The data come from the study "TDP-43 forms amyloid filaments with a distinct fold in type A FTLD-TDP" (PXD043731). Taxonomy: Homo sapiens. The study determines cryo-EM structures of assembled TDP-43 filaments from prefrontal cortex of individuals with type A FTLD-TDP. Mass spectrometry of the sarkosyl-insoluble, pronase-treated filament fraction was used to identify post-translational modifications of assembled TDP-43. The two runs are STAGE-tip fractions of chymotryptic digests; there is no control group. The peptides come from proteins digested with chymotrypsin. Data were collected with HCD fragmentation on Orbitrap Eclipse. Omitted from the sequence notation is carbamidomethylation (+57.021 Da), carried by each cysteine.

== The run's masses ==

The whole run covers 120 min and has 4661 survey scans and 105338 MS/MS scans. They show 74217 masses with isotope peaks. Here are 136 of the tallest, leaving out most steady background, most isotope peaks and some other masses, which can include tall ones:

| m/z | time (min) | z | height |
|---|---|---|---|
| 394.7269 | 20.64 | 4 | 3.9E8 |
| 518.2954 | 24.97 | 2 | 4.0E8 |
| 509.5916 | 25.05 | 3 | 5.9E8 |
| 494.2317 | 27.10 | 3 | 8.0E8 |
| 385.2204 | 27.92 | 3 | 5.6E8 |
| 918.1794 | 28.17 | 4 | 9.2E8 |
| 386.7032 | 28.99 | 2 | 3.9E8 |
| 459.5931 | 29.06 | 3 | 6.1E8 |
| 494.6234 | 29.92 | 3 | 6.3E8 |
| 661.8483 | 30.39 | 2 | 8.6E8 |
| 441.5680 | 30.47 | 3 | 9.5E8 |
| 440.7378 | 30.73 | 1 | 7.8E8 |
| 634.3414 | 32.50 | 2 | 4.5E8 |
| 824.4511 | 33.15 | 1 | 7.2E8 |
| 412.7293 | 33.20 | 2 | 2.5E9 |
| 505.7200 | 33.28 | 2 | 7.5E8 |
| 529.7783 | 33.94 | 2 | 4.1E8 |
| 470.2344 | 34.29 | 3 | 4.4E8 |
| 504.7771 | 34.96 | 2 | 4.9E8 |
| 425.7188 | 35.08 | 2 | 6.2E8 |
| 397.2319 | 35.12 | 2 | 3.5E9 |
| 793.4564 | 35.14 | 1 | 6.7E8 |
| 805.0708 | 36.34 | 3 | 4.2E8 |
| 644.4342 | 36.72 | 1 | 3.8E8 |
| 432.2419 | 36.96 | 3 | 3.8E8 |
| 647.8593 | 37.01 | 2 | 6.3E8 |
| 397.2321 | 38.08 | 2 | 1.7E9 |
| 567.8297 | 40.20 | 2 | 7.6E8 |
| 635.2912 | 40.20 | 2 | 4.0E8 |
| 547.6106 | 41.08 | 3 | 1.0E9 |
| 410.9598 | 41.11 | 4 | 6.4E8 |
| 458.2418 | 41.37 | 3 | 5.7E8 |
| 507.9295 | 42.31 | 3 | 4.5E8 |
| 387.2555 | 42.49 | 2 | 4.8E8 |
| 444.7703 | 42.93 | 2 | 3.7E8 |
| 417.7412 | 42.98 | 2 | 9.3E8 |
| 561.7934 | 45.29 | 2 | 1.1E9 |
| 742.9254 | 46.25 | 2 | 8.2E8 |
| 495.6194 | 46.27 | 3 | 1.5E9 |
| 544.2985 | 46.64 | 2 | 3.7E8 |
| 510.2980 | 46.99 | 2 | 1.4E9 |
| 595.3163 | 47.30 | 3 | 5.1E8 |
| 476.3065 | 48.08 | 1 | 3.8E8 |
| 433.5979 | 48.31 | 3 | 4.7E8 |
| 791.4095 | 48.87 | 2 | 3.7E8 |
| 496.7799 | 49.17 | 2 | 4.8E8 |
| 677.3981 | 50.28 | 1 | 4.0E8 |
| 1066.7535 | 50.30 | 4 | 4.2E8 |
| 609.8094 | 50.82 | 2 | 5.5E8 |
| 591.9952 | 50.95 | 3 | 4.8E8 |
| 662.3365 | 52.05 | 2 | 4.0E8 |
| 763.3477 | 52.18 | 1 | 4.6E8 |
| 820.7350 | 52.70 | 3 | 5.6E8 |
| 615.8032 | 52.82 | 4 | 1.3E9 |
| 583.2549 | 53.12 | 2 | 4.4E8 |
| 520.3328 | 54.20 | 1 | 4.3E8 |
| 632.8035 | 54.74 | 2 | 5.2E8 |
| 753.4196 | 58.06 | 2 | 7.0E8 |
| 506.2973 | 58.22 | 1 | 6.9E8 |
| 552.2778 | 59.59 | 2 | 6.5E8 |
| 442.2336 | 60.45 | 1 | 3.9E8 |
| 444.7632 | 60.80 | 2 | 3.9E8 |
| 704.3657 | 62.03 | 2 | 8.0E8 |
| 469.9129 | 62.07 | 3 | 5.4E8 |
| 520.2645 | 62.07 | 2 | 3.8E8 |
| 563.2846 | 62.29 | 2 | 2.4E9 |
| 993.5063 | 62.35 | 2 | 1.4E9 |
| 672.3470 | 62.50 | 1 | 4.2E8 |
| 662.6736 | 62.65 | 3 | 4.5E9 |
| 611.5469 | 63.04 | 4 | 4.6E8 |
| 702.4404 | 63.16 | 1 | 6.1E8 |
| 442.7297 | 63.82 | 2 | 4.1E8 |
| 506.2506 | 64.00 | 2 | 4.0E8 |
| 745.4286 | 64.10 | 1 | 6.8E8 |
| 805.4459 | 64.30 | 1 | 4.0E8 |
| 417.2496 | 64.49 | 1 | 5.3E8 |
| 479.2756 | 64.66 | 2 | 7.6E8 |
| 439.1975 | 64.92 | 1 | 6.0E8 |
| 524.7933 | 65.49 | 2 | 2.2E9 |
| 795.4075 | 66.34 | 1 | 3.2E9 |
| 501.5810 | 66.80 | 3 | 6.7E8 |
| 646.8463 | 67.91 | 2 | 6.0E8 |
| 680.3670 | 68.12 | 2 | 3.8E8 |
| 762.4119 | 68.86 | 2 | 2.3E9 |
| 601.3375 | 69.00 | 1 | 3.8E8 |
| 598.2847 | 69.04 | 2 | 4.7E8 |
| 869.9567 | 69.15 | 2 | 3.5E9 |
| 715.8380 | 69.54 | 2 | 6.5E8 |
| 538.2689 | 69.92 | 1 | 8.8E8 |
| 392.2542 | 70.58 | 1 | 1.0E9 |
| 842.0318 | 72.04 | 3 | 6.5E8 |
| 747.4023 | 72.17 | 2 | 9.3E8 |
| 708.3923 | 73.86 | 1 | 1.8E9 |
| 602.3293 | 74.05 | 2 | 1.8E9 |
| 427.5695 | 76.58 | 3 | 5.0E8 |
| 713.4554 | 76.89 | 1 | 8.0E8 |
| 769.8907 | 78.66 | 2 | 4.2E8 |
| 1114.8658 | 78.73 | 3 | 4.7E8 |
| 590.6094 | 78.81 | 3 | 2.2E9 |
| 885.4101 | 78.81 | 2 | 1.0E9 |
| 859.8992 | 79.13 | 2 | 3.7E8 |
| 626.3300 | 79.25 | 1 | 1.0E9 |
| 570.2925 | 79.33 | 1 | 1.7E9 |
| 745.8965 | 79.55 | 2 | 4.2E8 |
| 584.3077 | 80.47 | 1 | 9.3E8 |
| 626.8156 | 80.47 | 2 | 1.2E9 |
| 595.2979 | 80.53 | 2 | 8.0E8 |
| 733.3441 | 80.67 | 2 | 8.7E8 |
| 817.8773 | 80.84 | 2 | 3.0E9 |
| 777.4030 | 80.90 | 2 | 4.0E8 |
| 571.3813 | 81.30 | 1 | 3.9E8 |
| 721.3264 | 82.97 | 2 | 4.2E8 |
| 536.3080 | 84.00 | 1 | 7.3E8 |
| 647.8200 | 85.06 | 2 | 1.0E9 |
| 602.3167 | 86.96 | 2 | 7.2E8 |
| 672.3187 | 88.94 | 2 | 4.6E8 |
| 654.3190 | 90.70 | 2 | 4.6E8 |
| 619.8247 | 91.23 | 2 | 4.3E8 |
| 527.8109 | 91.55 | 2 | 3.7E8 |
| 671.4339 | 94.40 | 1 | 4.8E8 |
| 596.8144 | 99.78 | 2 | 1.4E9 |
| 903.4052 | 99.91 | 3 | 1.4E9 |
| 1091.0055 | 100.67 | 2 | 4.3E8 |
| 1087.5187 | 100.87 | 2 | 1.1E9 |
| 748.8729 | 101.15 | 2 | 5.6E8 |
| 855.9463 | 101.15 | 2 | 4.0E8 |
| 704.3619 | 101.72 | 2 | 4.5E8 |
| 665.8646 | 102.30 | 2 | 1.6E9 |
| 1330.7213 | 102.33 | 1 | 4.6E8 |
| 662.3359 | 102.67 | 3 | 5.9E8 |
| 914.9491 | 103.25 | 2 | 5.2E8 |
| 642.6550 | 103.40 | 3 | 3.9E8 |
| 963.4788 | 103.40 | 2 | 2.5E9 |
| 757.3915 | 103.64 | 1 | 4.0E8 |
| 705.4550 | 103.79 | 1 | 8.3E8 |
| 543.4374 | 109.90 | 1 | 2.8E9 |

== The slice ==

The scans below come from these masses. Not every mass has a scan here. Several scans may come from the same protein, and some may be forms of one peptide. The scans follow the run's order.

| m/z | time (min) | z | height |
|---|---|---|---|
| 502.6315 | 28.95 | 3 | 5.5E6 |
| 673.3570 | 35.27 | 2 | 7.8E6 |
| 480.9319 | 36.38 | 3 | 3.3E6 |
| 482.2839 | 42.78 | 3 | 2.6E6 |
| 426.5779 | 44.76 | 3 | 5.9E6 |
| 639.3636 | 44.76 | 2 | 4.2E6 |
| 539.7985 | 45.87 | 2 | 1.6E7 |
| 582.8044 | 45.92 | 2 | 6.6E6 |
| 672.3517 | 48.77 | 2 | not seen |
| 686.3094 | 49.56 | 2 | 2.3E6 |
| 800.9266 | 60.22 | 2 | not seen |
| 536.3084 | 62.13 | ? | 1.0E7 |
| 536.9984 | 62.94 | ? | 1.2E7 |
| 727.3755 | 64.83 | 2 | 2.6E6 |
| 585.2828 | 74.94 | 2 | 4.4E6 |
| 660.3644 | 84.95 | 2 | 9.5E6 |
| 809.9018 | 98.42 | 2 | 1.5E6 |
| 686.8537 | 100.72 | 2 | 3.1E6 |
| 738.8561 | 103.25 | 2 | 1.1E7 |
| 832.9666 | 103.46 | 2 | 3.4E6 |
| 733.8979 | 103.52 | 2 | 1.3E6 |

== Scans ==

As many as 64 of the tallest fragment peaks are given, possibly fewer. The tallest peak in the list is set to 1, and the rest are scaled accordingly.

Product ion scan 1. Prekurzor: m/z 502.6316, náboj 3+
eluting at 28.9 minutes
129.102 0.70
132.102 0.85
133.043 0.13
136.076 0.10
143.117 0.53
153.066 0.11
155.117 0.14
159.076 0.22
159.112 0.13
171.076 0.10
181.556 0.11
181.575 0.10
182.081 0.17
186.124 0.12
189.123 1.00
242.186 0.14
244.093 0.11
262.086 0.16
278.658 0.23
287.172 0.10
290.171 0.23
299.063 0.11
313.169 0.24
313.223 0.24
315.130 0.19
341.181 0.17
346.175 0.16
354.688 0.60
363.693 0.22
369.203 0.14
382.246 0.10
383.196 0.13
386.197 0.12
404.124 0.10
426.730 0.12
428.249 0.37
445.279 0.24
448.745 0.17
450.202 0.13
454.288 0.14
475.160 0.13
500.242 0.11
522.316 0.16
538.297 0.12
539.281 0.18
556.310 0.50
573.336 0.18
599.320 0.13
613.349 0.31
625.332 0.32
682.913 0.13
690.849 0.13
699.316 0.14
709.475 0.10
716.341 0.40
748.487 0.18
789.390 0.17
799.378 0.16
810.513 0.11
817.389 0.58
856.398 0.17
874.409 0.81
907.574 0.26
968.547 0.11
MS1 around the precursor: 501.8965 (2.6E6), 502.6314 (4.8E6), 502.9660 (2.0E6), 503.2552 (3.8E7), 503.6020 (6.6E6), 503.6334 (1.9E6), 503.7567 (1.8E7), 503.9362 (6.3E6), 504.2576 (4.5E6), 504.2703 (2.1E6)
Likeliest peptide: AAGKGDVPTKRPPVL
Confidence in the match: good, 90%
From: Large ribosomal subunit protein eL8 (RPL7A, P62424)
What each peak is: 132.10: y1 | 445.28: y8-H2O^2 | 454.29: y8^2 | 500.24: b6 | 599.32: b7 | 709.48: y6 | 810.51: y7 | 907.57: y8

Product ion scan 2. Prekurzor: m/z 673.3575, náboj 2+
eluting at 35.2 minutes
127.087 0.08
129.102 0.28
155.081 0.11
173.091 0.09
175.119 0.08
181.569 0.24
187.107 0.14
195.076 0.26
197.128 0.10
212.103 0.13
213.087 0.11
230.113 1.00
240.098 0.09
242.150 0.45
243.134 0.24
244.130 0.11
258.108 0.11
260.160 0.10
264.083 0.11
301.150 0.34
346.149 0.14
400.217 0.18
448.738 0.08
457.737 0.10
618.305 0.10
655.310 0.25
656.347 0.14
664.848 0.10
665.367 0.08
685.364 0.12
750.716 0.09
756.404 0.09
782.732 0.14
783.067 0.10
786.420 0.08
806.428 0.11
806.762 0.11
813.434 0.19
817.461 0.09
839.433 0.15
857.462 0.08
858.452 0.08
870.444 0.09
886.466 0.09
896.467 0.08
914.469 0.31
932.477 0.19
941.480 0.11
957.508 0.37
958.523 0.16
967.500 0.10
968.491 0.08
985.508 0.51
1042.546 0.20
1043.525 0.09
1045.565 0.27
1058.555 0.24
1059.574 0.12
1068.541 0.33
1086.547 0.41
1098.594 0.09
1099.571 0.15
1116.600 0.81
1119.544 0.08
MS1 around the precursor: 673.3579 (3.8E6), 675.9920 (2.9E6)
Likeliest peptide: TQALDRQTATQL
Confidence in the match: firm, 99%
From: Large ribosomal subunit protein eL8 (RPL7A, P62424)
What each peak is: 155.08: int(TA-H2O) | 173.09: int(TA) | 212.10: b2-H2O | 213.09: b2-NH3 | 230.11: b2 | 242.15: y2-H2O | 243.13: y2-NH3 | 260.16: y2 | 301.15: b3 | 448.74: b8-H2O^2 | 457.74: b8^2 | 664.85: precursor-NH3^2 | 685.36: b6 | 817.46: y7 | 896.47: b8-H2O | 914.47: b8 | 932.48: y8 | 957.51: a9 | 967.50: b9-H2O | 985.51: b9 | 1045.57: y9 | 1058.56: a10 | 1068.54: b10-H2O | 1086.55: b10 | 1098.59: y10-H2O | 1099.57: y10-NH3 | 1116.60: y10

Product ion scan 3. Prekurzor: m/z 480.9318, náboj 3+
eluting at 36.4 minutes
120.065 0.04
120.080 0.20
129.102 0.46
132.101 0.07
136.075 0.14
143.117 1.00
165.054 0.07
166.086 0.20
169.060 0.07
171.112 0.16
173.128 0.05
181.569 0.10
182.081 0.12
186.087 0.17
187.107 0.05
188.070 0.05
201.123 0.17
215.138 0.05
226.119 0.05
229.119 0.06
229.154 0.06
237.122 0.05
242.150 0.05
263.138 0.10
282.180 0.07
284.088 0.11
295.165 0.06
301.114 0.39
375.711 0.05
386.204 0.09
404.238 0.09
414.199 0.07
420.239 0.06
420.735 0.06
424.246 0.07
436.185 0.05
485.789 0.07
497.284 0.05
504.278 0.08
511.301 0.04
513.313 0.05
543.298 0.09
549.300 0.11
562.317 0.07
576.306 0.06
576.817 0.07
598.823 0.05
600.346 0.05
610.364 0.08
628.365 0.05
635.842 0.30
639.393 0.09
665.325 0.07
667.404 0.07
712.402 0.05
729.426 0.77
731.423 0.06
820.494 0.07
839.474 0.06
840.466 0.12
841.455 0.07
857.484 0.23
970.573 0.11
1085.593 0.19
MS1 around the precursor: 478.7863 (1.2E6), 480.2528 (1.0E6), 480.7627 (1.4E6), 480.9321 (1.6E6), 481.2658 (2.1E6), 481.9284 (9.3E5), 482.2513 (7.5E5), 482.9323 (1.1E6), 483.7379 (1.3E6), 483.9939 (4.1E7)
Likeliest peptide: GIGQDIQPKRDLT
Confidence in the match: firm, 99%
From: Large ribosomal subunit protein eL8 (RPL7A, P62424)
What each peak is: 120.07: y1 | 143.12: a2 | 171.11: b2 | 186.09: int(GQ) | 201.12: int(DI-CO) | 215.14: y2-H2O | 226.12: int(QP) | 229.12: int(DI) | 242.15: int(IQ) | 301.11: int(GQD) | 414.20: int(IGQD) | 420.24: y7-H2O^2 | 420.74: y7-NH3^2 | 485.79: y8^2 | 497.28: int(PKRD) | 504.28: y4 | 513.31: int(KRDL) | 543.30: y9^2 | 598.82: y10-NH3^2 | 610.36: int(PKRDL) | 635.84: y11^2 | 712.40: y6-NH3 | 729.43: y6 | 839.47: y7-H2O | 840.47: y7-NH3 | 857.48: y7 | 970.57: y8 | 1085.59: y9

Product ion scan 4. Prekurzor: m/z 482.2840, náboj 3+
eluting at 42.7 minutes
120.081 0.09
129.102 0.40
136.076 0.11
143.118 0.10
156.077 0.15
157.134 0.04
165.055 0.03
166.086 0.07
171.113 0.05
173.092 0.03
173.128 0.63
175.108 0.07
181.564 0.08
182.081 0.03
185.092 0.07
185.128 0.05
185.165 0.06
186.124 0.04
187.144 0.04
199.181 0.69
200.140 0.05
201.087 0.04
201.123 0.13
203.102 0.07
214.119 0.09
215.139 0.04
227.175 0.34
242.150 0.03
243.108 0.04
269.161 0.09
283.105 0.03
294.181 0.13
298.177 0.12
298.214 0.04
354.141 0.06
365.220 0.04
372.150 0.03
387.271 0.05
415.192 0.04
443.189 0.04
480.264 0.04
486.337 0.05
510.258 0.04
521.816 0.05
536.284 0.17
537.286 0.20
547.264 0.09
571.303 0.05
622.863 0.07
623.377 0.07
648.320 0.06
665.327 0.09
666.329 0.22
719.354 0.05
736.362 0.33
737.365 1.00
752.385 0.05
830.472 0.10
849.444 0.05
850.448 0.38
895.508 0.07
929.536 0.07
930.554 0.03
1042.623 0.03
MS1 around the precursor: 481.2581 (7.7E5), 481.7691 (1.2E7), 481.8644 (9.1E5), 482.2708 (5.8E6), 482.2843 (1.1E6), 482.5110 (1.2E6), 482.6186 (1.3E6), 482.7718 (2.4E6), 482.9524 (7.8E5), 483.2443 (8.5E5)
Likeliest peptide: TVTTLVENKKAQL
Confidence in the match: fair, 80%
From: Large ribosomal subunit protein eL8 (RPL7A, P62424), if the peptide is right
What each peak is: 173.13: a2 | 201.12: b2 | 242.15: y2-H2O | 521.82: y9^2 | 622.86: y11^2 | 830.47: y7 | 929.54: y8 | 1042.62: y9

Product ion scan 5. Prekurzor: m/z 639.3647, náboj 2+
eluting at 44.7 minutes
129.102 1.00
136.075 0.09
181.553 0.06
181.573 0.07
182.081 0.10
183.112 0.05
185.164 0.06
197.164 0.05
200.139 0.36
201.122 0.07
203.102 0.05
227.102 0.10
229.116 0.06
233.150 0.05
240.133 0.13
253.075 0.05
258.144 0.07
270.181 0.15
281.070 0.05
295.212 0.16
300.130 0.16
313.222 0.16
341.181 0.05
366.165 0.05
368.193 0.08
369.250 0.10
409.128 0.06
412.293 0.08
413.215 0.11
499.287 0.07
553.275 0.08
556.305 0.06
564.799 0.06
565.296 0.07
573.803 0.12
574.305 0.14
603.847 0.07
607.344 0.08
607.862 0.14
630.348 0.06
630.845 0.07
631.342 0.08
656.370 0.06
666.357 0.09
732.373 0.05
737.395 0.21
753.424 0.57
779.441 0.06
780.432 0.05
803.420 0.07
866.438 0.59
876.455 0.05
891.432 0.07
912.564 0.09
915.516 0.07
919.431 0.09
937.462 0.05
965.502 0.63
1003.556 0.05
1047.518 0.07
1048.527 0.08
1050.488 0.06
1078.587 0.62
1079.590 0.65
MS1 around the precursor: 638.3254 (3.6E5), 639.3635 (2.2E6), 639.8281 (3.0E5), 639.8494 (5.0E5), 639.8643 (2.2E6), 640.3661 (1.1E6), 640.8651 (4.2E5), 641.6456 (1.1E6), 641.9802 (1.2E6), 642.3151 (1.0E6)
Likeliest peptide: AKLVEAIRTNY
Confidence in the match: firm, 99%
From: Large ribosomal subunit protein eL8 (RPL7A, P62424)
What each peak is: 136.08: imm. Y | 182.08: y1 | 183.11: b2-NH3 | 200.14: b2 | 295.21: b3-H2O | 313.22: b3 | 412.29: b4 | 553.28: y4 | 603.85: y10^2 | 630.85: precursor-NH3^2 | 631.34: precursor-NH3^2 M+1 | 666.36: y5 | 737.40: y6 | 866.44: y7 | 965.50: y8 | 1078.59: y9 | 1079.59: y9 M+1

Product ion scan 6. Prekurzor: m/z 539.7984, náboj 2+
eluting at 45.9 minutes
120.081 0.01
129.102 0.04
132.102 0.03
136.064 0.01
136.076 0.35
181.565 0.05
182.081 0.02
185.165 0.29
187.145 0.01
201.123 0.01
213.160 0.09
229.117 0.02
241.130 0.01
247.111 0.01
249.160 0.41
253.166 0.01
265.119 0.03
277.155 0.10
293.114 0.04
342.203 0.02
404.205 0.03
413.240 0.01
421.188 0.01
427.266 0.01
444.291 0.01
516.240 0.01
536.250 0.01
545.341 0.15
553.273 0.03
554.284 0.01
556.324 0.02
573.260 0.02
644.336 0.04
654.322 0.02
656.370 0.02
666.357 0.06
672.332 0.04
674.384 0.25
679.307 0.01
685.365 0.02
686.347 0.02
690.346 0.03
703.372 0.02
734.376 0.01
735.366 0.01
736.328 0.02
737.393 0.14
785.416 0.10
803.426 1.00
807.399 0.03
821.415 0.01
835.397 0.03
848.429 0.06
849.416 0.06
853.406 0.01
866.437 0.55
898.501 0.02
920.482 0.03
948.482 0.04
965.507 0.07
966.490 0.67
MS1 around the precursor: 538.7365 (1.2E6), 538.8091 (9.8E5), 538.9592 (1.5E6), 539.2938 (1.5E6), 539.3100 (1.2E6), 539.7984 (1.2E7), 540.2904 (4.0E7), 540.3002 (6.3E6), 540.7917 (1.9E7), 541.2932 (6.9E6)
Against scan 5, this peptide measures about 199.13 Da lighter. Shared peaks include scan 5's y1, y4, y5, y6, y7 and y8. Shifted by that mass: that scan's b4 to 213.16 (b2 here).
Likeliest peptide: LVEAIRTNY
Confidence in the match: firm, 99%
From: Large ribosomal subunit protein eL8 (RPL7A, P62424)
What each peak is: 136.08: imm. Y | 182.08: y1 | 185.17: a2 | 213.16: b2 | 342.20: b3 | 413.24: b4 | 536.25: y4-NH3 | 553.27: y4 | 666.36: y5 | 737.39: y6 | 848.43: y7-H2O | 849.42: y7-NH3 | 866.44: y7 | 948.48: y8-NH3 | 965.51: y8

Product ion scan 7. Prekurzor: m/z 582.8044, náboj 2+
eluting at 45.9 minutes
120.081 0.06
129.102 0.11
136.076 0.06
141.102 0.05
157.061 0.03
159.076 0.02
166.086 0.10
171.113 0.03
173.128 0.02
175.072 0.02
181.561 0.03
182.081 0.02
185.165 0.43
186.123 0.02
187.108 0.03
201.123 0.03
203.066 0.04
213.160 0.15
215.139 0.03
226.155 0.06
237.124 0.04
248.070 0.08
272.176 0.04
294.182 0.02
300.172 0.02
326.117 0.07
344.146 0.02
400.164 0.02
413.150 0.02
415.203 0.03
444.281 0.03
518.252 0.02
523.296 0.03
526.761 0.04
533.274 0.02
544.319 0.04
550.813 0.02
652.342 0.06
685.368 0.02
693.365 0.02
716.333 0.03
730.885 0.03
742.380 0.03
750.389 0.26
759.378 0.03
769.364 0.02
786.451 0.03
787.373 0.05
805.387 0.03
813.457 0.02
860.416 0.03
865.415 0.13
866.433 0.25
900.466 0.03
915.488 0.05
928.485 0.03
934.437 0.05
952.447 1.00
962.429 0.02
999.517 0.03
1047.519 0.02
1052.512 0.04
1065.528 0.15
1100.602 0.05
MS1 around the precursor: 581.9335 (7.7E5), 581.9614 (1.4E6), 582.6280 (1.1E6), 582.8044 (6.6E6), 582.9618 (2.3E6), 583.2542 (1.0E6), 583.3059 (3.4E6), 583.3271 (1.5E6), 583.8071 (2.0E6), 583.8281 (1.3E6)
Likeliest peptide: VLSDGNRVSAF
Confidence in the match: firm, 99%
From: RNA-binding protein 5 (RBM5, P52756)
What each peak is: 120.08: imm. F | 159.08: int(SA) | 166.09: y1 | 173.13: int(LS-CO) | 175.07: int(SD-CO) | 185.17: a2 | 187.11: int(VS) | 201.12: int(LS) | 203.07: int(SD) | 213.16: b2 | 237.12: y2 | 533.27: y10^2 | 693.37: y6 | 742.38: b7 | 750.39: y7 | 865.42: y8 | 928.49: b9 | 934.44: y9-H2O | 952.45: y9 | 999.52: b10 | 1047.52: y10-H2O | 1065.53: y10

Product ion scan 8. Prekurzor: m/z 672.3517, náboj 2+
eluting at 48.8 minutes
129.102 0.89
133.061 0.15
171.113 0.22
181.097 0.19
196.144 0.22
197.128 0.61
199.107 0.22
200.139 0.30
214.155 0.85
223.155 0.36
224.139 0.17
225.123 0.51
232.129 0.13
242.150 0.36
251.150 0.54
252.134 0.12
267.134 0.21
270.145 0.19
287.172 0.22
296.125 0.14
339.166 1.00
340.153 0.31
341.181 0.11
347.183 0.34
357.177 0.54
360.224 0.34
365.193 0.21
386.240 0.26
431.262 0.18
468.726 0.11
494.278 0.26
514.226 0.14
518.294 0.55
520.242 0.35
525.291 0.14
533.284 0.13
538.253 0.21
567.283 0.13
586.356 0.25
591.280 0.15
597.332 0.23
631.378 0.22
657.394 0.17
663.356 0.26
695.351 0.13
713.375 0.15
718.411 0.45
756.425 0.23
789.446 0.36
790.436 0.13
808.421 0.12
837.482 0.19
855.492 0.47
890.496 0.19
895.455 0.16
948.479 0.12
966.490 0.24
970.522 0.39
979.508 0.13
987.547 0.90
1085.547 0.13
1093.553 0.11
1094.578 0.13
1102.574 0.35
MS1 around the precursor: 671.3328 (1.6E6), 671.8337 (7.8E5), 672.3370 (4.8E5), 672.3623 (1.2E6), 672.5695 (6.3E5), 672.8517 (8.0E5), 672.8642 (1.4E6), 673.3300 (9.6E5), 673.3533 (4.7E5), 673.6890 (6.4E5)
Likeliest peptide: HLNPAKSDTITF
Confidence in the match: good, 90%
From: Carnitine O-palmitoyltransferase 2, mitochondrial (CPT2, P23786)
What each peak is: 223.16: a2 | 251.15: b2 | 267.13: y2 | 347.18: b3-H2O | 365.19: b3 | 533.28: b5 | 979.51: y9 | 1093.55: y10

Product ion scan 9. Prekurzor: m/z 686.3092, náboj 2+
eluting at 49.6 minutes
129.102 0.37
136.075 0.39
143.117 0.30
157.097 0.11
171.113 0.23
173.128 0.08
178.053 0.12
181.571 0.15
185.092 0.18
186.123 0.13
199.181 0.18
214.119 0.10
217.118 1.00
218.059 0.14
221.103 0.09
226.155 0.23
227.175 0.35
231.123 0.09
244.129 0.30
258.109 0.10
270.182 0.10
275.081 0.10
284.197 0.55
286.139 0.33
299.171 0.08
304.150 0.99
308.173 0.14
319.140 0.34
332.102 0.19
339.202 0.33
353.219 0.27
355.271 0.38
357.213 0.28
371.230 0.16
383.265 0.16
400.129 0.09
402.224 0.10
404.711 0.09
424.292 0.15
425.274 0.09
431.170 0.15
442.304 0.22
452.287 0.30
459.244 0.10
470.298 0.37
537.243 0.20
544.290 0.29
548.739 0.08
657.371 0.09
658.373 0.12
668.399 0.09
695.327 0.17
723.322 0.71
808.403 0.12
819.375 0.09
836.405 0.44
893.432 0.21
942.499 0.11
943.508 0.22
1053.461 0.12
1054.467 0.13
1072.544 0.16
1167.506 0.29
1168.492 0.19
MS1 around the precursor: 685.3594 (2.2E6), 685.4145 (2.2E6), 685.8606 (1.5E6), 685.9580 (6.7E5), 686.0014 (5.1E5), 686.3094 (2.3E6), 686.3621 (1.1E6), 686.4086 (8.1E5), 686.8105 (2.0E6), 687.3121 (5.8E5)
Likeliest peptide: AVHDNWIGCNVS
Confidence in the match: firm, 99%
From: Carnitine O-palmitoyltransferase 2, mitochondrial (CPT2, P23786)
What each peak is: 143.12: a2 | 171.11: b2 | 308.17: b3 | 537.24: b5 | 695.33: a6 | 723.32: b6 | 819.38: b7-NH3 | 836.41: b7 | 893.43: b8 | 1053.46: b9 | 1054.47: b9 M+1 | 1167.51: b10

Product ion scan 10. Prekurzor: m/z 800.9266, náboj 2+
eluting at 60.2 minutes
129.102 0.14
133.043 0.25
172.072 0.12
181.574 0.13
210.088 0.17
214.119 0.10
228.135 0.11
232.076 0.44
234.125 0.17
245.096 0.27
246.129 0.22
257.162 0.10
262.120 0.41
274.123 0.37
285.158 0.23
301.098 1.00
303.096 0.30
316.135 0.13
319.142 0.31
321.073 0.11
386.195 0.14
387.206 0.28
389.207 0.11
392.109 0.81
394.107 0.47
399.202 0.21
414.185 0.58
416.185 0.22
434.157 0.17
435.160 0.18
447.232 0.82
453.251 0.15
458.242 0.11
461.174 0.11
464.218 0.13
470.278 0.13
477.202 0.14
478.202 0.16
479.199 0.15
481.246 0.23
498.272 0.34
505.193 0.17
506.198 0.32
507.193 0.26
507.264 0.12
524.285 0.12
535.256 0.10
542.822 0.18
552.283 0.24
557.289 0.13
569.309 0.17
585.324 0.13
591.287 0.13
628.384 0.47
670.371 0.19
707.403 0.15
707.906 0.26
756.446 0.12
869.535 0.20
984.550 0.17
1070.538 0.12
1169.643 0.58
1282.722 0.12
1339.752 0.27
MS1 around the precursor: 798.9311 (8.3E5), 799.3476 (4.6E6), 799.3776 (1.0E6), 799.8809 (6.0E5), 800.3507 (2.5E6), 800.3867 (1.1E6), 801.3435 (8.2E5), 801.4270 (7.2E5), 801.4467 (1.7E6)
Likeliest peptide: NFGIGQDIQPKRDL
Confidence in the match: firm, 99%
From: Large ribosomal subunit protein eL8 (RPL7A, P62424)
What each peak is: 228.14: int(GIG) | 234.13: a2 | 245.10: b2-NH3 | 262.12: b2 | 319.14: b3 | 585.32: y10^2 | 628.38: y5 | 670.37: y12^2 | 756.45: y6 | 869.54: y7 | 984.55: y8 | 1070.54: b10 | 1169.64: y10 | 1282.72: y11 | 1339.75: y12

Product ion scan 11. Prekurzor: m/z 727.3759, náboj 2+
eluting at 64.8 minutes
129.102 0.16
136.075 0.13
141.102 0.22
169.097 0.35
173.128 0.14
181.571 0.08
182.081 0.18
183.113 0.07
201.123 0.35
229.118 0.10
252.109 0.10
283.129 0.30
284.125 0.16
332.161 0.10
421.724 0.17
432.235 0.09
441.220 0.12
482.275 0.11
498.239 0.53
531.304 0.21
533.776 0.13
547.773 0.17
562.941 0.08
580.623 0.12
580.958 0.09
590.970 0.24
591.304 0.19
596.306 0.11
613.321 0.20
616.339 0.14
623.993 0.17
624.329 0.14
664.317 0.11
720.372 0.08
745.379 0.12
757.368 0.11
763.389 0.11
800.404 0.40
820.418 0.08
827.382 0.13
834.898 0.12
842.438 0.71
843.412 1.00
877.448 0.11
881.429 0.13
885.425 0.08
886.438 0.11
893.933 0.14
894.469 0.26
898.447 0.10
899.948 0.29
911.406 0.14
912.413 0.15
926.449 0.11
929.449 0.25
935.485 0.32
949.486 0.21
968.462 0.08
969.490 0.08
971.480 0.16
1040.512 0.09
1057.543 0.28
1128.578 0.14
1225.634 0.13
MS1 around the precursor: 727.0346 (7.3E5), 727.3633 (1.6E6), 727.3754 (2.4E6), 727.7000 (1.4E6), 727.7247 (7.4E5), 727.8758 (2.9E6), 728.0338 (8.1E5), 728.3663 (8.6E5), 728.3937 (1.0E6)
Likeliest peptide: LDPAYGQINHNVL
Confidence in the match: firm, 99%
From: Carnitine O-palmitoyltransferase 2, mitochondrial (CPT2, P23786)
What each peak is: 136.08: imm. Y | 201.12: a2 | 229.12: b2 | 482.28: y4 | 613.32: y11^2 | 877.45: y8-NH3 | 894.47: y8 | 1040.51: y9-NH3 | 1057.54: y9 | 1128.58: y10 | 1225.63: y11

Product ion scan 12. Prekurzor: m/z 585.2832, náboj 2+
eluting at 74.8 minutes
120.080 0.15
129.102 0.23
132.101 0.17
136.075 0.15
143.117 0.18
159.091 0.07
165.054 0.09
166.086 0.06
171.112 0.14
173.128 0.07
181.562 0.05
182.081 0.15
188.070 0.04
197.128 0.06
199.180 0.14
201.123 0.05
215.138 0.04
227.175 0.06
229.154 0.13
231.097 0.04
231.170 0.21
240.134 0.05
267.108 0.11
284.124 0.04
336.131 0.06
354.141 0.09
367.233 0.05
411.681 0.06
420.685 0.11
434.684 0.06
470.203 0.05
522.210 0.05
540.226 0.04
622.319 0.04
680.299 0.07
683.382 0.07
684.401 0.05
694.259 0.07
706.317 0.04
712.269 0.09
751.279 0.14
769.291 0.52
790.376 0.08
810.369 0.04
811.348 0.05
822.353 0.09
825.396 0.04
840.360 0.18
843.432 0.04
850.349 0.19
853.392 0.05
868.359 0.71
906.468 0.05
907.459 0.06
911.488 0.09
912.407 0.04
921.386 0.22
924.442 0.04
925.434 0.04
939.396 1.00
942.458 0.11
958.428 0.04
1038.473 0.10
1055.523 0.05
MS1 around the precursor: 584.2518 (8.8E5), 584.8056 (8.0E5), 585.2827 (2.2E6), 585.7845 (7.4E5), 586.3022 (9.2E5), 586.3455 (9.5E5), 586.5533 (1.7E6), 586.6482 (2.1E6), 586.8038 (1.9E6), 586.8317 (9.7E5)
Likeliest peptide: EHSWGDGVAVL
Confidence in the match: firm, 99%
From: Carnitine O-palmitoyltransferase 2, mitochondrial (CPT2, P23786)
What each peak is: 132.10: y1 | 143.12: int(VA-CO) | 159.09: imm. W | 171.11: int(VA) | 231.17: y2 | 267.11: b2 | 336.13: b3-H2O | 354.14: b3 | 434.68: b8^2 | 470.20: b9^2 | 522.21: b4-H2O | 540.23: b4 | 694.26: b6-H2O | 712.27: b6 | 751.28: b7-H2O | 769.29: b7 | 840.36: a8 | 850.35: b8-H2O | 868.36: b8 | 921.39: b9-H2O | 939.40: b9 | 1038.47: b10

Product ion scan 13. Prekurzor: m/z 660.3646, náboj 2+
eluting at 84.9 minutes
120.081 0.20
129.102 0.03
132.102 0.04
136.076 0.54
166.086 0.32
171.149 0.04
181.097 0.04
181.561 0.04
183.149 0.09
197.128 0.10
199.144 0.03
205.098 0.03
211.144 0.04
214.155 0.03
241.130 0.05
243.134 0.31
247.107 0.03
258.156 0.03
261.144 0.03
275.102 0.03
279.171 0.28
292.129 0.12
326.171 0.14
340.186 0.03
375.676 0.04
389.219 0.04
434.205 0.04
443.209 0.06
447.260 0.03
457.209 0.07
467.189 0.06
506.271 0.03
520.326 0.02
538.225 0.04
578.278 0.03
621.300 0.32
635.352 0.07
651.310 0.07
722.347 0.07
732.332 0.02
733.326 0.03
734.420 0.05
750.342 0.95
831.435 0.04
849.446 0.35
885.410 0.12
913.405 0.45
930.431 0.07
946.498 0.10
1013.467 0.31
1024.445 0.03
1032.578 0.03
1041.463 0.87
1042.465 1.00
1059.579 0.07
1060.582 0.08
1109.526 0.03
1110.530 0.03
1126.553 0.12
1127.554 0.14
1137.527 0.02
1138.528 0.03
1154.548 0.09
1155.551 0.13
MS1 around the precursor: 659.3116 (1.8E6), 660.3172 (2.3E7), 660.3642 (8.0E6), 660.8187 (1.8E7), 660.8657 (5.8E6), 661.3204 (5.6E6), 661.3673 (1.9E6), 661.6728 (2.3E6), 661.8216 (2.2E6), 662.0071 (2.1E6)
Likeliest peptide: VVIAHDVDPIEL
Confidence in the match: good, 90%
From: Large ribosomal subunit protein eL8 (RPL7A, P62424)
What each peak is: 132.10: y1 | 171.15: a2 | 199.14: b2 | 243.13: y2-H2O | 261.14: y2 | 520.33: b5 | 635.35: b6 | 734.42: b7 | 831.44: b8-H2O | 849.45: b8 | 946.50: b9 | 1059.58: b10 | 1060.58: b10 M+1

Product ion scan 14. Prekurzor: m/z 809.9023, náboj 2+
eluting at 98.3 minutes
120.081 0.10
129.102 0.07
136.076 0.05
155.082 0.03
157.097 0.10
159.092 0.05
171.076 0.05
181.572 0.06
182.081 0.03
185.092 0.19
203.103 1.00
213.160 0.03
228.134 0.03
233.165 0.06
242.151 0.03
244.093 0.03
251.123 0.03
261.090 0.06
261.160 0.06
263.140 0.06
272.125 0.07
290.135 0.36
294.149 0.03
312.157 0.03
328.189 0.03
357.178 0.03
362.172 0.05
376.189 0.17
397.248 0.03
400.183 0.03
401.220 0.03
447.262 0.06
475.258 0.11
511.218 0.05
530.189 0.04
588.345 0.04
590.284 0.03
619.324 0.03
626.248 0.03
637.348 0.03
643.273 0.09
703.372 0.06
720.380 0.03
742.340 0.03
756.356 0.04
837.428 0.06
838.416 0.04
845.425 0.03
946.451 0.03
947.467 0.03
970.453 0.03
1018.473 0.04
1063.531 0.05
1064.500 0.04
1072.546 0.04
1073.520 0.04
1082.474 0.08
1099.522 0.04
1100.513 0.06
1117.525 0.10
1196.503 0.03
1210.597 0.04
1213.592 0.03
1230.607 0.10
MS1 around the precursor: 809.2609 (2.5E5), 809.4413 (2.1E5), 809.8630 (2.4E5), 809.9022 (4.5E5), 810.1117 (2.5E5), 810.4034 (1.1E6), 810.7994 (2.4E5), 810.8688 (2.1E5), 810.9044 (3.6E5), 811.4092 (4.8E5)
Likeliest peptide: IFDVLDQDGNIVSPS
Confidence in the match: firm, 99%
From: Carnitine O-palmitoyltransferase 2, mitochondrial (CPT2, P23786)
What each peak is: 120.08: imm. F | 185.09: y2-H2O | 203.10: y2 | 213.16: int(VL) | 228.13: int(NI) | 233.17: a2 | 244.09: int(DQ) | 261.16: b2 | 272.13: y3-H2O | 290.14: y3 | 328.19: int(DVL) | 357.18: int(LDQ) | 362.17: int(FDV) | 376.19: b3 | 397.25: int(IVSP) | 400.18: int(DGNI) | 447.26: a4 | 475.26: b4 | 588.35: b5 | 703.37: b6 | 946.45: b8 | 1099.52: b10-H2O | 1100.51: b10-NH3 | 1117.53: b10 | 1213.59: b11-NH3 | 1230.61: b11

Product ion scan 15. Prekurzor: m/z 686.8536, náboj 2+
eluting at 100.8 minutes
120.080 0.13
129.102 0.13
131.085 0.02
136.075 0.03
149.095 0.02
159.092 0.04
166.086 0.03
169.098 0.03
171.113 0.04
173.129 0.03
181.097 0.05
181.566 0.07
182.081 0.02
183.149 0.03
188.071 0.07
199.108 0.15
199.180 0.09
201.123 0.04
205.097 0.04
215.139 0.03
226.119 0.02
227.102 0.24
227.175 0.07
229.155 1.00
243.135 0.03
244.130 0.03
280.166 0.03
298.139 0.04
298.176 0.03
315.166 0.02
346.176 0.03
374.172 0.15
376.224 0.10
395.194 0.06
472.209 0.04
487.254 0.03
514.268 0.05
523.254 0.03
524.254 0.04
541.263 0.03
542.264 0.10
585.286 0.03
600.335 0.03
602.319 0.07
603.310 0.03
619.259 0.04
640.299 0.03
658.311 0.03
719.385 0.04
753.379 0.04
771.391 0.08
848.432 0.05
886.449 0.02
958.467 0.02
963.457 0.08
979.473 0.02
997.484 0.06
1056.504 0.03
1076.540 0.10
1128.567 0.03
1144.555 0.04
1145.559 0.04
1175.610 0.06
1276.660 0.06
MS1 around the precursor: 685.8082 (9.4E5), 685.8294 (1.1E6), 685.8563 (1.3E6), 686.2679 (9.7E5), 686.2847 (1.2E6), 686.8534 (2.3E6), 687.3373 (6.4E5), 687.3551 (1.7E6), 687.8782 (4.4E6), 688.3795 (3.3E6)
Likeliest peptide: ILSDSSPAPEFPL
Confidence in the match: good, 90%
From: Carnitine O-palmitoyltransferase 2, mitochondrial (CPT2, P23786)
What each peak is: 120.08: imm. F | 169.10: int(PA) | 173.13: int(LS-CO) | 199.11: int(PE-CO) | 199.18: a2 | 201.12: int(LS) | 227.10: int(PE) | 227.18: b2 | 229.16: y2 | 298.14: int(APE) | 374.17: int(PEF) | 376.22: y3 | 395.19: int(PAPE) | 487.25: y4-H2O | 542.26: int(PAPEF) | 585.29: b6-H2O | 602.32: y5 | 753.38: b8-H2O | 771.39: b8 | 979.47: b10-H2O | 997.48: b10 | 1144.56: b11 | 1145.56: b11 M+1

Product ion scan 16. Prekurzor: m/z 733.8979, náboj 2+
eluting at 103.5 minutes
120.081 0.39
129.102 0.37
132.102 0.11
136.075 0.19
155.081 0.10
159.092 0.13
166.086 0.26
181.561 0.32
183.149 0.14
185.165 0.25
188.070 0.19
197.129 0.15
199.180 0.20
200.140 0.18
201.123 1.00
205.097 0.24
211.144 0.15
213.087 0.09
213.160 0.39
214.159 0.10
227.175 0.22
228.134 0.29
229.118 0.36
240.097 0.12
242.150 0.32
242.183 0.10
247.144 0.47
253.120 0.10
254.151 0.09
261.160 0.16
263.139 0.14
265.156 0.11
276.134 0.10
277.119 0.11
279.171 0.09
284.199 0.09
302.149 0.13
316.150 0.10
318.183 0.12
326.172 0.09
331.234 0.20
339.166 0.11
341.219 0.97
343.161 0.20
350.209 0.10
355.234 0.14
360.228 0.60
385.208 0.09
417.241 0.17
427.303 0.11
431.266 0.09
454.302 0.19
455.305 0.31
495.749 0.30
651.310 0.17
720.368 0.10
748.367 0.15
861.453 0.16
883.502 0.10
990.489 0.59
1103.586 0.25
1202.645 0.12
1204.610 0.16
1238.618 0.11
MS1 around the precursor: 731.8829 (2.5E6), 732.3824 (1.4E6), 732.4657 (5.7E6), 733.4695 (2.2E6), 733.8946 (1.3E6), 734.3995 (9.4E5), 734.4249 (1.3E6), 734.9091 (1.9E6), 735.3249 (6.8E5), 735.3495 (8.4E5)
Likeliest peptide: IAHDVDPIELVVF
Confidence in the match: firm, 99%
From: Large ribosomal subunit protein eL8 (RPL7A, P62424)
What each peak is: 120.08: imm. F | 166.09: y1 | 247.14: y2-H2O | 265.16: y2 | 495.75: b9^2 | 651.31: b6 | 720.37: a7 | 748.37: b7 | 861.45: b8 | 990.49: b9 | 1103.59: b10 | 1202.65: b11

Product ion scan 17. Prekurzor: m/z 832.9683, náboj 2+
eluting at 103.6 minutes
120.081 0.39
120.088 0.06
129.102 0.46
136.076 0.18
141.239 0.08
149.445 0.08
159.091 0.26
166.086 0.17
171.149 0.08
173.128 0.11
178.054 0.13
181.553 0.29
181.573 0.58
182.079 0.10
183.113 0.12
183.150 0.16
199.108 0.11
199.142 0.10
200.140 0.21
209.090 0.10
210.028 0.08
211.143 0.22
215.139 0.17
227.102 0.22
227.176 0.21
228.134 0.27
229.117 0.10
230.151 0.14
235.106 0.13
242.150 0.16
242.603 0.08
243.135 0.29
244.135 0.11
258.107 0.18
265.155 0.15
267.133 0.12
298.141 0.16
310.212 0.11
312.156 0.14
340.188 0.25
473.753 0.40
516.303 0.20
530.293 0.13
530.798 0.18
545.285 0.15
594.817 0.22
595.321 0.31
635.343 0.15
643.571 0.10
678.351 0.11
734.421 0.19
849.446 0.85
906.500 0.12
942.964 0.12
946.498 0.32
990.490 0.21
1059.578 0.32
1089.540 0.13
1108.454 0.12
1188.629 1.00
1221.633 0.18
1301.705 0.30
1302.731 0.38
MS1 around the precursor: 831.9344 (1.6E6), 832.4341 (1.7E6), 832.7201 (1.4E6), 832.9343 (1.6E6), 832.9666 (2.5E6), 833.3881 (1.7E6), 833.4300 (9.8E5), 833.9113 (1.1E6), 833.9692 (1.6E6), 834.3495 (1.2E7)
Against scan 16, the neutral mass is about 198.14 Da heavier. Recurring here: scan 16's y1 and y2. Moved by the same mass, divided by the ion's charge: scan 16's b6 to 849.45 (b8 here), b7 to 946.50 (b9 here), b8 to 1059.58 (b10 here), b9 to 1188.63 (b11 here), b9^2 to 594.82 (b11^2 here).
Likeliest peptide: VVIAHDVDPIELVVF
Confidence in the match: firm, 99%
From: Large ribosomal subunit protein eL8 (RPL7A, P62424)
What each peak is: 120.08: imm. F | 166.09: y1 | 171.15: a2 | 199.14: b2 | 265.16: y2 | 312.16: int(VDP) | 340.19: int(PIE) | 473.75: b9^2 | 530.29: b10^2 | 594.82: b11^2 | 595.32: b11^2 M+1 | 635.34: b6 | 734.42: b7 | 849.45: b8 | 946.50: b9 | 1059.58: b10 | 1188.63: b11 | 1301.71: b12

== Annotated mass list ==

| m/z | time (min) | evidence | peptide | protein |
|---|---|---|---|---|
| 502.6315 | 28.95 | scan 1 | AAGKGDVPTKRPPVL | RPL7A |
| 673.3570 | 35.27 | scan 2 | TQALDRQTATQL | RPL7A |
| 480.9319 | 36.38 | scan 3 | GIGQDIQPKRDLT | RPL7A |
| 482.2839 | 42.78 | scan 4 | TVTTLVENKKAQL (uncertain) | RPL7A, if the peptide is right |
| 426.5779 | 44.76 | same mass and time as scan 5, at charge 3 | AKLVEAIRTNY | RPL7A |
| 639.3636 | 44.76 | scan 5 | AKLVEAIRTNY | RPL7A |
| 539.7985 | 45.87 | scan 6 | LVEAIRTNY | RPL7A |
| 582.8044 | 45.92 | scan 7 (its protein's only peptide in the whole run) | VLSDGNRVSAF | RBM5 (rests on one peptide) |
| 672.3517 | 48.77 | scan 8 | HLNPAKSDTITF | CPT2 |
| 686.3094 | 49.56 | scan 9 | AVHDNWIGCNVS | CPT2 |
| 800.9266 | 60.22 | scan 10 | NFGIGQDIQPKRDL | RPL7A |
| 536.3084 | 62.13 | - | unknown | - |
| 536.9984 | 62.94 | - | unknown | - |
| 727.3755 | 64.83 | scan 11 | LDPAYGQINHNVL | CPT2 |
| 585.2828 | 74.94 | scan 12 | EHSWGDGVAVL | CPT2 |
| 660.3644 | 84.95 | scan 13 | VVIAHDVDPIEL | RPL7A |
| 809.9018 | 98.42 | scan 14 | IFDVLDQDGNIVSPS | CPT2 |
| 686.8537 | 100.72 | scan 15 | ILSDSSPAPEFPL | CPT2 |
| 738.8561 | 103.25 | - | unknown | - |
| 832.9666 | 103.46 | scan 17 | VVIAHDVDPIELVVF | RPL7A |
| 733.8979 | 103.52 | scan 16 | IAHDVDPIELVVF | RPL7A |

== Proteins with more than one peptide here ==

- Scans 1, 2, 3, 5, 6, 10, 13, 16 and 17: 9 peptides of Large ribosomal subunit protein eL8 (RPL7A, P62424). These scans cover residues 38-52, 84-95, 122-136, 155-169 and 216-226 of its 266 residues. Scan 4 may belong here too.
- Scans 8, 9, 11, 12, 14 and 15: 6 peptides of Carnitine O-palmitoyltransferase 2, mitochondrial (CPT2, P23786). These scans cover residues 177-188, 253-267, 276-288, 371-381, 575-587 and 615-626 of its 658 residues.